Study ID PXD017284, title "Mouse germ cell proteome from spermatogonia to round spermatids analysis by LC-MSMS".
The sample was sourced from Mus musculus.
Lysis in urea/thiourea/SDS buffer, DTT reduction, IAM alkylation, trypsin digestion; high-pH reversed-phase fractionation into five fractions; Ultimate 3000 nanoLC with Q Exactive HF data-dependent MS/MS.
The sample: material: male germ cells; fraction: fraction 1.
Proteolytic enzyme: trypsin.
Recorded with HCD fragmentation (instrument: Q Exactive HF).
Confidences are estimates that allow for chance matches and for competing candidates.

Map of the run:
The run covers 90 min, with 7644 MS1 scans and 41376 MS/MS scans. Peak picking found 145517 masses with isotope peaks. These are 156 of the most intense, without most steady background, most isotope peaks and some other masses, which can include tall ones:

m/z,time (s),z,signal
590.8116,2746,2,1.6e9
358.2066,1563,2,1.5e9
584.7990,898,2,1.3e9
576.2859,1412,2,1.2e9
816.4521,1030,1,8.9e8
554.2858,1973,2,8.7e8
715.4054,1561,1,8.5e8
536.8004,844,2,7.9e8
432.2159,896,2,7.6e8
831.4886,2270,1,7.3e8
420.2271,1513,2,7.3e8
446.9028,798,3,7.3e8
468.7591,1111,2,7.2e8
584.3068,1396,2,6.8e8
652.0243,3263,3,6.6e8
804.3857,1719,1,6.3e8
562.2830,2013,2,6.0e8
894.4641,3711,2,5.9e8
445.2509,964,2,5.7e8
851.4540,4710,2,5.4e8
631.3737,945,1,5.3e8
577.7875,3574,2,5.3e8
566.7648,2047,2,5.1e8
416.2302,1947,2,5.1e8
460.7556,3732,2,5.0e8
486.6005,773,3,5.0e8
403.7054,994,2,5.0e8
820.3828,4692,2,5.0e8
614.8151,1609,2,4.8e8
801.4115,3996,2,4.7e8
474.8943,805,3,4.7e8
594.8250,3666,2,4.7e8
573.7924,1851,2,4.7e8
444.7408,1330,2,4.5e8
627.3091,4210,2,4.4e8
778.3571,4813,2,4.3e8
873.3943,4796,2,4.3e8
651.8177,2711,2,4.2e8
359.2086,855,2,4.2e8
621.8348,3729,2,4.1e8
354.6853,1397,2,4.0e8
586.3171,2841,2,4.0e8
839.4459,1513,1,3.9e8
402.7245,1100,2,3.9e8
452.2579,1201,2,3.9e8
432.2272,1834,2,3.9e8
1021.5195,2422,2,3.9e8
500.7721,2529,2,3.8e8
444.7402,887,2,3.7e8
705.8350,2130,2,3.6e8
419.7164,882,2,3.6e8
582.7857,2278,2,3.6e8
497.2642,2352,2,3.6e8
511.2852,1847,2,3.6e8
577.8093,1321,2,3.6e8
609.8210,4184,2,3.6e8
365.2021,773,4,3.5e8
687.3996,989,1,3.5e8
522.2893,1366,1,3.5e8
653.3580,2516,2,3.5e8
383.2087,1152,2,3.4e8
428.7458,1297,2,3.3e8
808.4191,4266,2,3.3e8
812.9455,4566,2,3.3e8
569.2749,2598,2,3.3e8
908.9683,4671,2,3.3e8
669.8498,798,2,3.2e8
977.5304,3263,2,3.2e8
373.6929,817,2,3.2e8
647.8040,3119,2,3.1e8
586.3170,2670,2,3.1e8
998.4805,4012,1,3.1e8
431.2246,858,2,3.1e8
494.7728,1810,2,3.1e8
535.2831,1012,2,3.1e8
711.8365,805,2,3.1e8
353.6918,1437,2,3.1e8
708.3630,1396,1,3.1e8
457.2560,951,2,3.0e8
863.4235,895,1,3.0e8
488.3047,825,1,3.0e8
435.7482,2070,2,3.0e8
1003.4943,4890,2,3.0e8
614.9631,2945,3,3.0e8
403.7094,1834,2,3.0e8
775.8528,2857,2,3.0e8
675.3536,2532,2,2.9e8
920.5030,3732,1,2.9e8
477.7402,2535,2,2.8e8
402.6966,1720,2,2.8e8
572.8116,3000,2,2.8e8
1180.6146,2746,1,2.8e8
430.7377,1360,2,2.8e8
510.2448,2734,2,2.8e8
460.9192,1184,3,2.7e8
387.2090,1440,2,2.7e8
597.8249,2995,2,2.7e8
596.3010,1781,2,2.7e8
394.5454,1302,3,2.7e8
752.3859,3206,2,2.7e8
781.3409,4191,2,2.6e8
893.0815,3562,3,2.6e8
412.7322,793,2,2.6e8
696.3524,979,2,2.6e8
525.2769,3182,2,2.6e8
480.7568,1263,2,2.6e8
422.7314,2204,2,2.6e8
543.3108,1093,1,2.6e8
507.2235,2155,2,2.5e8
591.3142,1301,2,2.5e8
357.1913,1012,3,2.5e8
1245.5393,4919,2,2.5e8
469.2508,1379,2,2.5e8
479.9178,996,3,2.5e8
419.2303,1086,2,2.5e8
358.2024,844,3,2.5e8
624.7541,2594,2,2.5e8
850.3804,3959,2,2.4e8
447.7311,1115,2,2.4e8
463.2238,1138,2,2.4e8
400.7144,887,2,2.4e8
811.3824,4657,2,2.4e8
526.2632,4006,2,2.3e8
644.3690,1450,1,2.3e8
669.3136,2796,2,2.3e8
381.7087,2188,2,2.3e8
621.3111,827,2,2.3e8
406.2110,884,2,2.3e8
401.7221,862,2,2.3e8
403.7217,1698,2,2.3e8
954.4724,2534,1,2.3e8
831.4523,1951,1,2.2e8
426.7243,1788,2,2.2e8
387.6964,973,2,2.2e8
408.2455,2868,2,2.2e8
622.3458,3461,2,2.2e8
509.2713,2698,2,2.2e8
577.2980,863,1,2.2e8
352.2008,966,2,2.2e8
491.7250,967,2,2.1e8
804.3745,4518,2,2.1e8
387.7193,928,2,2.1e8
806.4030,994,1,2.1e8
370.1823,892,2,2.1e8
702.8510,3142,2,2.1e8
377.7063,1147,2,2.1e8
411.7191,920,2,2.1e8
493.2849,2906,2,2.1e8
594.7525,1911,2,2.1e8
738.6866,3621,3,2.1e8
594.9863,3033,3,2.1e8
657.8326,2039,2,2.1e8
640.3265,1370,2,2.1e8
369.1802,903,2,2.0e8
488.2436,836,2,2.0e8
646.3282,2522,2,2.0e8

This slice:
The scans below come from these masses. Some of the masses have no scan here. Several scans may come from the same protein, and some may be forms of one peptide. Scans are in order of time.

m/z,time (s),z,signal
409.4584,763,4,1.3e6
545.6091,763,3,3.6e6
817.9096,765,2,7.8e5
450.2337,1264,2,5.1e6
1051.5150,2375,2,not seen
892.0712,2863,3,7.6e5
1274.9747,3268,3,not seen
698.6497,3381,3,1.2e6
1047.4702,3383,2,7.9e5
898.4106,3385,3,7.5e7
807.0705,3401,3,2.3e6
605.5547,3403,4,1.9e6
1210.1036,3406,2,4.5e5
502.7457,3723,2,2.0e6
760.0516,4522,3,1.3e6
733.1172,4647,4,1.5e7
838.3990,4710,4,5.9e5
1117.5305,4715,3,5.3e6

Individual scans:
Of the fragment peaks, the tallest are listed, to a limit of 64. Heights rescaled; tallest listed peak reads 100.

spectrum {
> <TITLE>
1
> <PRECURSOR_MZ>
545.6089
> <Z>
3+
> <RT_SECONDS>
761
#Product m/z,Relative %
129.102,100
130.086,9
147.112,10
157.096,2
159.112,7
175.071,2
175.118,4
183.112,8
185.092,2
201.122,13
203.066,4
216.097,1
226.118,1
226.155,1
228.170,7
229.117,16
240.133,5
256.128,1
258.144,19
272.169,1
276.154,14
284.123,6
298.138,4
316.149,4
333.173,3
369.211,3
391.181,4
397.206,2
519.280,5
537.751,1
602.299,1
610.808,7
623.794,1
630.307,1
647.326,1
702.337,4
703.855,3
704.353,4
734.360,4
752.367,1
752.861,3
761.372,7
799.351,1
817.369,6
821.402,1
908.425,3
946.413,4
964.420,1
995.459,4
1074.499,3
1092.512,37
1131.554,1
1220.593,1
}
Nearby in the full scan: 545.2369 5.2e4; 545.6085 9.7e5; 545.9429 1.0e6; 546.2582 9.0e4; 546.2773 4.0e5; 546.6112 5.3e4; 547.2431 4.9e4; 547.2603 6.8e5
Call: IDSVKPSSSSQKDEK
Assignment confidence: high, 99%
Competing matches: n/a
From: E3 ubiquitin-protein ligase RBBP6 (Rbbp6, P97868)
Matched peaks:
m/z 129.102: y1-18
m/z 130.086: y1-17
m/z 147.112: y1
m/z 157.096: internal-PS-28
m/z 175.071: internal-SS
m/z 185.092: internal-PS
m/z 201.122: a2
m/z 203.066: internal-DS
m/z 216.097: internal-SQ
m/z 226.155: internal-KP
m/z 228.170: internal-VK
m/z 229.117: b2
m/z 258.144: y2-18
m/z 276.154: y2
m/z 298.138: b3-18
m/z 316.149: b3
m/z 391.181: y3
m/z 397.206: b4-18
m/z 519.280: y4
m/z 537.751: y10-18(2+)
m/z 602.299: y11-17(2+)
m/z 610.808: y11(2+)
m/z 630.307: y5-17
m/z 647.326: y5
m/z 703.855: y13(2+)
m/z 704.353: y13(2+) M+1
m/z 734.360: y6
m/z 752.367: y14-18(2+)
m/z 752.861: y14-17(2+)
m/z 761.372: y14(2+)
m/z 821.402: y7
m/z 908.425: y8
m/z 995.459: y9
m/z 1074.499: y10-18
m/z 1092.512: y10
m/z 1220.593: y11

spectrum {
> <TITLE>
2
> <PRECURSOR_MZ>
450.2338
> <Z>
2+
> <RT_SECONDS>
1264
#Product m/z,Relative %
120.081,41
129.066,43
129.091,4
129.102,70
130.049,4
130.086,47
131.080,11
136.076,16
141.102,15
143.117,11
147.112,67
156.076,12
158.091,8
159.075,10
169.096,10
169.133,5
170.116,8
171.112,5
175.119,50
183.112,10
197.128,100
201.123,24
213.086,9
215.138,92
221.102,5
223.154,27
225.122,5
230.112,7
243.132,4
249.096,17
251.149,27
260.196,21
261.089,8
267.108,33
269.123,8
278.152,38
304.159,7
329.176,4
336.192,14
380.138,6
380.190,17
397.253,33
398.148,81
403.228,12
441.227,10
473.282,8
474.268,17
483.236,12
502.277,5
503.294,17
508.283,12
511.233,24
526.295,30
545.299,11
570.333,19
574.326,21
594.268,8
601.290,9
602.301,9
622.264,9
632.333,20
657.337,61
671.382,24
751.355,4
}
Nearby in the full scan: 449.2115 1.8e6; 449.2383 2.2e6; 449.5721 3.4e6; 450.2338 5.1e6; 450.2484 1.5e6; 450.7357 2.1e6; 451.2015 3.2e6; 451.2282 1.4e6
Call: EIMEHIK
Assignment confidence: low, 50%
Competing matches: ELMEHLK [low, 50%]
The I/L forms fit the peaks equally well.
From: Small ribosomal subunit protein mS25 (Mrps25, Q9D125) (or a close relative)
Matched peaks (best match):
m/z 129.102: y1-18
m/z 130.086: y1-17
m/z 147.112: y1
m/z 215.138: a2
m/z 225.122: b2-18
m/z 243.132: b2
m/z 260.196: y2
m/z 380.138: internal-MEH-18
m/z 380.190: internal-EHI
m/z 397.253: y3
m/z 398.148: internal-MEH
m/z 441.227: parent-18(2+)
m/z 508.283: y4-18
m/z 511.233: internal-IMEH
m/z 526.295: y4
m/z 622.264: b5-18
m/z 657.337: y5

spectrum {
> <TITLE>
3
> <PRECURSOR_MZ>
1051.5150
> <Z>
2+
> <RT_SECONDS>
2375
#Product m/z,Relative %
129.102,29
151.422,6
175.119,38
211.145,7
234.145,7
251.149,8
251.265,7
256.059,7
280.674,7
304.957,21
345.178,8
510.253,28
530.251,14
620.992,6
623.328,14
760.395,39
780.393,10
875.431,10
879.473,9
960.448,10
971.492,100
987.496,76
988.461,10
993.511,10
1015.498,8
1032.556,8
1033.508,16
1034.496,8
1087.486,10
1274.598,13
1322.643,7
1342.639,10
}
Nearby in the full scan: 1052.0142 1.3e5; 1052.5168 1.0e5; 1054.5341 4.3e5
Call: TANKDHLVNAYN[Deamidated]HLFESK
Assignment confidence: high, 99%
Competing matches: n/a
From: Peptidyl-prolyl cis-trans isomerase FKBP3 (Fkbp3, Q62446)
Matched peaks:
m/z 129.102: y1-18
m/z 234.145: y2
m/z 345.178: y3-18
m/z 510.253: y4
m/z 530.251: b5
m/z 623.328: y5
m/z 760.395: y6
m/z 780.393: b7
m/z 875.431: y7
m/z 879.473: b8
m/z 993.511: b9
m/z 1322.643: y11
m/z 1342.639: b12

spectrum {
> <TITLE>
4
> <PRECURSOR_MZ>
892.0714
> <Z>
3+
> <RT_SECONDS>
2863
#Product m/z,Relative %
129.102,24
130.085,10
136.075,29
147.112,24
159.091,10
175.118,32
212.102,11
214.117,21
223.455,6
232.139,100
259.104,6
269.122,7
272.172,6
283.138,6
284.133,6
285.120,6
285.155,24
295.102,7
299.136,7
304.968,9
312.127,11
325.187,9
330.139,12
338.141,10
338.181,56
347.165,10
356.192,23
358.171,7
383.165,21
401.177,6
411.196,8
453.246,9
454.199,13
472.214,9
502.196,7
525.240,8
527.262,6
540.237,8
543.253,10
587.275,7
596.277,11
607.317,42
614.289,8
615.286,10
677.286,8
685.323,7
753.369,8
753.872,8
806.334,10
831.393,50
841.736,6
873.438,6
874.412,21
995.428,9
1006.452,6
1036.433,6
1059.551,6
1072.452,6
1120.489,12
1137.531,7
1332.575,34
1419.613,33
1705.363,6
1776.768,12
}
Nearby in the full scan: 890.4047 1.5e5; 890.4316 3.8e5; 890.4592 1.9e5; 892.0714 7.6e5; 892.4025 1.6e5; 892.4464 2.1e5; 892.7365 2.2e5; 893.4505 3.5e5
Call: GGGSAAAAAAAAASGGGVSPDNSIEHSDYR
Assignment confidence: high, 99%
Competing matches: n/a
From: Pre-B-cell leukemia transcription factor 2 (Pbx2, O35984)
Matched peaks:
m/z 136.075: Y immonium
m/z 175.118: y1
m/z 214.117: internal-AAA
m/z 259.104: b4
m/z 285.155: internal-AAAA
m/z 312.127: b5-18
m/z 330.139: b5
m/z 338.181: y2
m/z 383.165: b6-18
m/z 401.177: b6
m/z 454.199: b7-18
m/z 472.214: b7
m/z 525.240: b8-18
m/z 540.237: y4
m/z 543.253: b8
m/z 596.277: b9-18
m/z 614.289: b9
m/z 685.323: b10
m/z 806.334: y6
m/z 1006.452: y8
m/z 1120.489: y9
m/z 1137.531: y24(2+)
m/z 1332.575: y11
m/z 1419.613: y12
m/z 1776.768: y17

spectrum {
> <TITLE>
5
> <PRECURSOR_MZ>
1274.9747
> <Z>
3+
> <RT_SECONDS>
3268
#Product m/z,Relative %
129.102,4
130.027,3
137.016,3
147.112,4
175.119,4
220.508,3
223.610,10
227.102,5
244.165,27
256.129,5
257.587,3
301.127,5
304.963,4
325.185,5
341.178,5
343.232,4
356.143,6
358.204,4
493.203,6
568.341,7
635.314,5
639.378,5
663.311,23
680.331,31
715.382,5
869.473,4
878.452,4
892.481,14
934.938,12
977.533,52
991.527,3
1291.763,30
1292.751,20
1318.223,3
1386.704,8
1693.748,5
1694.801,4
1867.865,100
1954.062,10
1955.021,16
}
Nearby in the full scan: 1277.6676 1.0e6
Call: KTLKIQDVGLMPMGGMVPGPVSAAAPASEAAEEEDVPK picked at isotope +2
Assignment confidence: very low, 25%
Competing matches: n/a
From: Large ribosomal subunit protein bL12m (Mrpl12, Q9DB15), if the peptide is right
Matched peaks:
m/z 129.102: y1-18
m/z 147.112: y1
m/z 244.165: y2
m/z 256.129: internal-PAS
m/z 341.178: internal-GPVS
m/z 343.232: b3
m/z 977.533: b19(2+)
m/z 1867.865: y19
m/z 1954.062: b19

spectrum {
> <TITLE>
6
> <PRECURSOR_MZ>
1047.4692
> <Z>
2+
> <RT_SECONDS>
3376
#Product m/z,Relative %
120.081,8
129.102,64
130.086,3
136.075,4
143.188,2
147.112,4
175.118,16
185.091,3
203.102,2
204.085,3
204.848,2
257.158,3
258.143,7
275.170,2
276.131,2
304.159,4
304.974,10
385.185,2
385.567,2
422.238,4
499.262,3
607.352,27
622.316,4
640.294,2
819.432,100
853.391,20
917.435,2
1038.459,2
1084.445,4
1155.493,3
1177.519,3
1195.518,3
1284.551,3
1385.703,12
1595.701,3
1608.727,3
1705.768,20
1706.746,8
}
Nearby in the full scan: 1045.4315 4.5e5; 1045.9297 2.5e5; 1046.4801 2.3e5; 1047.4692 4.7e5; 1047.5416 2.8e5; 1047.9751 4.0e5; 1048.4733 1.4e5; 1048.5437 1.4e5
Call: EMKPPTSQEEWEAEFQK
Assignment confidence: high, 98%
Competing matches: n/a
From: Heme A synthase COX15 (Cox15, Q8BJ03)
Matched peaks:
m/z 120.081: F immonium
m/z 129.102: y1-18
m/z 130.086: y1-17
m/z 147.112: y1
m/z 257.158: y2-18
m/z 258.143: y2-17
m/z 275.170: y2
m/z 422.238: y3
m/z 622.316: y5
m/z 640.294: internal-PPTSQE
m/z 853.391: y14(2+)
m/z 917.435: y15(2+)
m/z 1038.459: parent-18(2+)
m/z 1177.519: y9-18
m/z 1195.518: y9
m/z 1608.727: y13
m/z 1705.768: y14

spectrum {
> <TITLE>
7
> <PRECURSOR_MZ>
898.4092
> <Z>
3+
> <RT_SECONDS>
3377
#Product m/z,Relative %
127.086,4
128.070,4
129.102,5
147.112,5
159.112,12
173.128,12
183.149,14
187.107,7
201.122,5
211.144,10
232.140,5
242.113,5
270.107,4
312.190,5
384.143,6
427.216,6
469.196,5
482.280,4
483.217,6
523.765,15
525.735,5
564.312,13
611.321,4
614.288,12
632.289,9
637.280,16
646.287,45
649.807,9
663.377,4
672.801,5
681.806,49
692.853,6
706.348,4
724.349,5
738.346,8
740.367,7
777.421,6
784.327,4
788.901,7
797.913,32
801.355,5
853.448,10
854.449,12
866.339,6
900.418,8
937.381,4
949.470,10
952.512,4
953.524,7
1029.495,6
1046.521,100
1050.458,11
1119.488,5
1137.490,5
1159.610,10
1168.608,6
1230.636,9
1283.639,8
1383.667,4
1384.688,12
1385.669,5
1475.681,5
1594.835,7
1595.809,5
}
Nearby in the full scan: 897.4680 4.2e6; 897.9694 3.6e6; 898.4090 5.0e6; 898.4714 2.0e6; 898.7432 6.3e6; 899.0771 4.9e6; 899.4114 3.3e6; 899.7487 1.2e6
Call: LSPGPSMDAGHSGSAEDRQPLPNTDR picked at isotope +1
Assignment confidence: very low, 35%
Competing matches: LSPGPSMDAGHSGSAEDRQPLPN[Deamidated]TDR [very low, 10%]
Deamidation and a 13C precursor both add about 1 Da.
From: Contactin associated protein-like 3 (Cntnap3, E9PY62), if the peptide is right
Matched peaks (best match):
m/z 173.128: a2
m/z 201.122: b2
m/z 525.735: b11(2+)
m/z 706.348: y12(2+)
m/z 1050.458: b11
m/z 1119.488: b12-18
m/z 1137.490: b12

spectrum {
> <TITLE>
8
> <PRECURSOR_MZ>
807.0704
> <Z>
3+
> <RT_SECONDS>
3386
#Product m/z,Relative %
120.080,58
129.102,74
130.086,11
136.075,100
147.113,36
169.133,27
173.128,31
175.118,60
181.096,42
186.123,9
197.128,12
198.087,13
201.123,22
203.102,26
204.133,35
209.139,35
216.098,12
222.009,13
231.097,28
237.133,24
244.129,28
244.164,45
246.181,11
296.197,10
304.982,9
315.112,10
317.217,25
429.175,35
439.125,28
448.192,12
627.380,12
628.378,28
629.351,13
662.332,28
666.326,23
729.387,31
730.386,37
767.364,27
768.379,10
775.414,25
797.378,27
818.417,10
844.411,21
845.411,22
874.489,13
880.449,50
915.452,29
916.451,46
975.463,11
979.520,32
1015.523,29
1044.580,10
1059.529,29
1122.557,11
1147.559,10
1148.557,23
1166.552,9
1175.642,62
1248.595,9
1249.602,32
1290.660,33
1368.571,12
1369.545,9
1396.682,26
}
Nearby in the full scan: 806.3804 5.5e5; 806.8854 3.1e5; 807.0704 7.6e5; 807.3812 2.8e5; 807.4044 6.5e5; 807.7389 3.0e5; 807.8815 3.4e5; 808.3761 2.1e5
Call: LSNADIHGVHSEN[Deamidated]GLVLSEELGK
Assignment confidence: medium, 70%
Competing matches: LSN[Deamidated]ADIHGVHSENGLVLSEELGK [very low, 10%]
Positional isomers that this scan does not fully resolve.
From: OTU domain-containing protein 4 (Otud4, B2RRE7), if the peptide is right
Matched peaks (best match):
m/z 129.102: y1-18
m/z 130.086: y1-17
m/z 147.113: y1
m/z 173.128: a2
m/z 186.123: y2-18
m/z 201.123: b2
m/z 204.133: y2
m/z 317.217: y3
m/z 662.332: y6
m/z 775.414: y7
m/z 874.489: y8
m/z 1044.580: y10

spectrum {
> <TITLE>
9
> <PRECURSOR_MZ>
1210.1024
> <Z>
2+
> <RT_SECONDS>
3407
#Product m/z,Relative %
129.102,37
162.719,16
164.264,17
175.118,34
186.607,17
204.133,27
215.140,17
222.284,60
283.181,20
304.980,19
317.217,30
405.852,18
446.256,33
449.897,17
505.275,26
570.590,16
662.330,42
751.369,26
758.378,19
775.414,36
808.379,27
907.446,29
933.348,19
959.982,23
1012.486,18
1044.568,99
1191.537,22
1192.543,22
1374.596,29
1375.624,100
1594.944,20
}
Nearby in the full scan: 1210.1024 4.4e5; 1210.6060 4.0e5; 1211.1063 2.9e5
Call: LSNADIHGVHSEN[Deamidated]GLVLSEELGK
Assignment confidence: fairly high, 90%
Competing matches: n/a
From: OTU domain-containing protein 4 (Otud4, B2RRE7)
Matched peaks:
m/z 129.102: y1-18
m/z 204.133: y2
m/z 317.217: y3
m/z 446.256: y4
m/z 662.330: y6
m/z 751.369: b7
m/z 775.414: y7
m/z 959.982: y18(2+)
m/z 1375.624: b13

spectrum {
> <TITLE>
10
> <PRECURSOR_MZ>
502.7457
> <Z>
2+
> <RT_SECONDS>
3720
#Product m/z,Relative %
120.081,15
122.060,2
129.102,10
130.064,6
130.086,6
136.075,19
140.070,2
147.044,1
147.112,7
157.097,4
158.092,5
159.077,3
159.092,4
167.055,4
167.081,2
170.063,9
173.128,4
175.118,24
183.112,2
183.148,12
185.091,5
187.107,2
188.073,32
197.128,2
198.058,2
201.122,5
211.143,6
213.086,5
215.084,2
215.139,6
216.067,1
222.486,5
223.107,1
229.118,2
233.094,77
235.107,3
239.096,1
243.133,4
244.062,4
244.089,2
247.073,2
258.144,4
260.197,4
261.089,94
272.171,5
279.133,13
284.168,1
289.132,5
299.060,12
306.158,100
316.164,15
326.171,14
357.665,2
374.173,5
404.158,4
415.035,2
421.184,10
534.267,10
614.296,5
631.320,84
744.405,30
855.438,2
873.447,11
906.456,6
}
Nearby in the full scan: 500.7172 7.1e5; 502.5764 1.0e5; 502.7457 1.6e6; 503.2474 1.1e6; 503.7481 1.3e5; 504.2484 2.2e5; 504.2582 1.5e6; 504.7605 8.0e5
Call: MELPLDMR
Assignment confidence: high, 99%
Competing matches: n/a
From: Centromere protein C (Cenpc, P49452)
Matched peaks:
m/z 158.092: y1-17
m/z 175.118: y1
m/z 183.148: internal-LP-28
m/z 201.122: internal-LD-28
m/z 211.143: internal-LP
m/z 215.139: internal-EL-28
m/z 229.118: internal-LD
m/z 233.094: a2
m/z 243.133: internal-EL
m/z 247.073: internal-DM
m/z 261.089: b2
m/z 289.132: y2-17
m/z 306.158: y2
m/z 316.164: y5(2+)
m/z 326.171: internal-PLD
m/z 374.173: b3
m/z 404.158: y3-17
m/z 421.184: y3
m/z 534.267: y4
m/z 614.296: y5-17
m/z 631.320: y5
m/z 744.405: y6
m/z 855.438: y7-18
m/z 873.447: y7

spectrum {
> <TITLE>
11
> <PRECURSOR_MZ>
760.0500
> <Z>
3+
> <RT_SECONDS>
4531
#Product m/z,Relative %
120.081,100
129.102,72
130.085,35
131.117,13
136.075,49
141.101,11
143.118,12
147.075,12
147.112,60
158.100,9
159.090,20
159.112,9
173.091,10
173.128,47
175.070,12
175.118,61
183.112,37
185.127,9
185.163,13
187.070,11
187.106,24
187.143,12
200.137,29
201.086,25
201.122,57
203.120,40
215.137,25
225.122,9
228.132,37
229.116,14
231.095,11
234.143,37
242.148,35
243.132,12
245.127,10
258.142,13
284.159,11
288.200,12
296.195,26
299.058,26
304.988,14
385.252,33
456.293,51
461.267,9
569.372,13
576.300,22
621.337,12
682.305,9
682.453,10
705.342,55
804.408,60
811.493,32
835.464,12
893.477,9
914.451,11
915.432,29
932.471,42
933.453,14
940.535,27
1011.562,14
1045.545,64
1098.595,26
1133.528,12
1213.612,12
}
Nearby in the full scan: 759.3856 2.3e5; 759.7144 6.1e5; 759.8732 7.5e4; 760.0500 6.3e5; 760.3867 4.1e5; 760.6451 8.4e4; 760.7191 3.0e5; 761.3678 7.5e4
Call: VTLSTAETENSVLQVEDNLSK picked at isotope +1
Assignment confidence: high, 99%
Competing matches: n/a
From: Centromere protein C (Cenpc, P49452)
Matched peaks:
m/z 129.102: y1-18
m/z 130.085: y1-17
m/z 147.112: y1
m/z 173.128: a2
m/z 183.112: b2-18
m/z 201.122: b2
m/z 234.143: y2
m/z 296.195: b3-18
m/z 461.267: y4
m/z 576.300: y5
m/z 705.342: y6
m/z 804.408: y7
m/z 914.451: b9-18
m/z 915.432: y8-17
m/z 932.471: b9
m/z 1045.545: y9
m/z 1133.528: b11

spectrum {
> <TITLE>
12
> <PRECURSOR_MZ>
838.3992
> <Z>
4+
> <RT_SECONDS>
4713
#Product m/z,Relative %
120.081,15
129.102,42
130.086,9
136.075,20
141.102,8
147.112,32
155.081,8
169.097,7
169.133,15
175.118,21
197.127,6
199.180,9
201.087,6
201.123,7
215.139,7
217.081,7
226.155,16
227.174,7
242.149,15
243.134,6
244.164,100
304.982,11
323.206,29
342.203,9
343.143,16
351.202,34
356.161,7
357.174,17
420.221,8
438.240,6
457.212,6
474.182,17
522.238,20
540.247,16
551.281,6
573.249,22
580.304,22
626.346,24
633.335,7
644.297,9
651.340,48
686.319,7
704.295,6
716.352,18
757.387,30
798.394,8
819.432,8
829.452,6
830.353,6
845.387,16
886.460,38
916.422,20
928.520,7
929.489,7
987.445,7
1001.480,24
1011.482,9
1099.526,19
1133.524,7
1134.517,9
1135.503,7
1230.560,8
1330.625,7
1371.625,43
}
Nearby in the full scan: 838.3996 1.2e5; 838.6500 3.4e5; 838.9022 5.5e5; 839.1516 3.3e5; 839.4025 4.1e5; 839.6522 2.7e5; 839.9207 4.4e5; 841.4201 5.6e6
Call: IQDVGLMPMGGMVPGPVSAAAPASEAAEEEDVPK
Assignment confidence: fairly high, 90%
Competing matches: n/a
From: Large ribosomal subunit protein bL12m (Mrpl12, Q9DB15)
Matched peaks:
m/z 129.102: y1-18
m/z 130.086: y1-17
m/z 147.112: y1
m/z 226.155: y2-18
m/z 242.149: b2
m/z 244.164: y2
m/z 343.143: internal-PMGG
m/z 351.202: internal-VPGP
m/z 357.174: b3
m/z 438.240: b4-18
m/z 474.182: internal-PMGGM
m/z 573.249: internal-PMGGMV
m/z 626.346: b6
m/z 686.319: y13(2+)
m/z 716.352: y6
m/z 757.387: b7
m/z 845.387: y7
m/z 916.422: y8
m/z 987.445: y9
m/z 1011.482: y21(2+)
m/z 1099.526: b11
m/z 1230.560: b12
m/z 1371.625: y13

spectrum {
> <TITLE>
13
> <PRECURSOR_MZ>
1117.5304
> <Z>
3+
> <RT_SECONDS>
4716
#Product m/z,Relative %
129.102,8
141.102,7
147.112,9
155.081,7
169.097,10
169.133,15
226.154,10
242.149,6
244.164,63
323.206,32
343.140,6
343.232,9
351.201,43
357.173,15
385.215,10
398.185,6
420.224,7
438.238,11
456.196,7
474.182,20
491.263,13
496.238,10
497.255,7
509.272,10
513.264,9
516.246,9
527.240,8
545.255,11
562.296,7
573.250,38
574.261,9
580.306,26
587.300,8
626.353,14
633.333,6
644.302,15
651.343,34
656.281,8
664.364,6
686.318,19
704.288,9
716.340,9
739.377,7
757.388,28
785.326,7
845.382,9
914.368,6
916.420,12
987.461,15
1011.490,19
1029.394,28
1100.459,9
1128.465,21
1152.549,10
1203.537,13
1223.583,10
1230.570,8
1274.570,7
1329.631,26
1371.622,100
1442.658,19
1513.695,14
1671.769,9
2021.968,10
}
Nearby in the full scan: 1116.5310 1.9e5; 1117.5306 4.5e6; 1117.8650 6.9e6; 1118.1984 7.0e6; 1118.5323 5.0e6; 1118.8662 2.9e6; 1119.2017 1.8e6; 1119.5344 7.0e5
Same neutral mass as scan 12, at another charge and at about the same time. The peaks in common include that scan's y2, y6, y7, y8, y9, y13, y13(2+) and y21(2+).
Call: IQDVGLMPMGGMVPGPVSAAAPASEAAEEEDVPK
Assignment confidence: high, 99%
Competing matches: n/a
From: Large ribosomal subunit protein bL12m (Mrpl12, Q9DB15)
Matched peaks:
m/z 129.102: y1-18
m/z 141.102: internal-AP-28
m/z 147.112: y1
m/z 155.081: internal-PG
m/z 169.097: internal-AP
m/z 226.154: y2-18
m/z 242.149: b2
m/z 244.164: y2
m/z 343.140: internal-PMGG
m/z 343.232: y3
m/z 351.201: internal-VPGP
m/z 357.173: b3
m/z 438.238: b4-18
m/z 474.182: internal-PMGGM
m/z 496.238: b5-17
m/z 509.272: internal-PGPVSA
m/z 513.264: b5
m/z 527.240: internal-PASEAA
m/z 573.250: internal-PMGGMV
m/z 587.300: y5
m/z 626.353: b6
m/z 686.318: y13(2+)
m/z 716.340: y6
m/z 739.377: b7-18
m/z 757.388: b7
m/z 845.382: y7
m/z 916.420: y8
m/z 987.461: y9
m/z 1011.490: y21(2+)
m/z 1203.537: y11
m/z 1230.570: b12
m/z 1274.570: y12
m/z 1329.631: b13
m/z 1371.622: y13
m/z 1442.658: y14
m/z 1513.695: y15
m/z 1671.769: y17
m/z 2021.968: y21

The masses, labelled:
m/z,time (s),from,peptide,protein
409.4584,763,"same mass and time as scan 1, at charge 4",IDSVKPSSSSQKDEK,Rbbp6
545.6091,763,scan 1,IDSVKPSSSSQKDEK,Rbbp6
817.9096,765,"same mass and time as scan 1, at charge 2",IDSVKPSSSSQKDEK,Rbbp6
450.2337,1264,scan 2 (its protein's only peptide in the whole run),EIMEHIK (I or L uncertain),Mrps25 (or a close relative) (rests on one peptide)
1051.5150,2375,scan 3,TANKDHLVNAYN[Deamidated]HLFESK,Fkbp3
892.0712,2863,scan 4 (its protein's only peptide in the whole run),GGGSAAAAAAAAASGGGVSPDNSIEHSDYR,Pbx2 (rests on one peptide)
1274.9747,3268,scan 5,KTLKIQDVGLMPMGGMVPGPVSAAAPASEAAEEEDVPK picked at isotope +2 (only a guess),"Mrpl12, if the peptide is right"
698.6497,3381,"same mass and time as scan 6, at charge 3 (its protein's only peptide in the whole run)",EMKPPTSQEEWEAEFQK,Cox15 (rests on one peptide)
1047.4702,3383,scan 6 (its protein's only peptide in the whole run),EMKPPTSQEEWEAEFQK,Cox15 (rests on one peptide)
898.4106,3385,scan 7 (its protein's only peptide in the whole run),LSPGPSMDAGHSGSAEDRQPLPNTDR picked at isotope +1 (only a guess),"Cntnap3, if the peptide is right (rests on one peptide)"
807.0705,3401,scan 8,LSNADIHGVHSEN[Deamidated]GLVLSEELGK (uncertain),"Otud4, if the peptide is right"
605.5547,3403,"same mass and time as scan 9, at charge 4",LSNADIHGVHSEN[Deamidated]GLVLSEELGK,Otud4
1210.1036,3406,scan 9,LSNADIHGVHSEN[Deamidated]GLVLSEELGK,Otud4
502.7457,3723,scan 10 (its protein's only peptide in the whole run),MELPLDMR,Cenpc (rests on one peptide)
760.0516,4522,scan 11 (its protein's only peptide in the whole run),VTLSTAETENSVLQVEDNLSK picked at isotope +1,Cenpc (rests on one peptide)
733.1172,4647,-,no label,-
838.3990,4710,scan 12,IQDVGLMPMGGMVPGPVSAAAPASEAAEEEDVPK,Mrpl12
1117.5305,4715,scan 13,IQDVGLMPMGGMVPGPVSAAAPASEAAEEEDVPK,Mrpl12

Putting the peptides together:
- Scans 10 and 11: 2 peptides of Centromere protein C (Cenpc, P49452). These scans cover residues 183-203 and 773-780 of its 906 residues.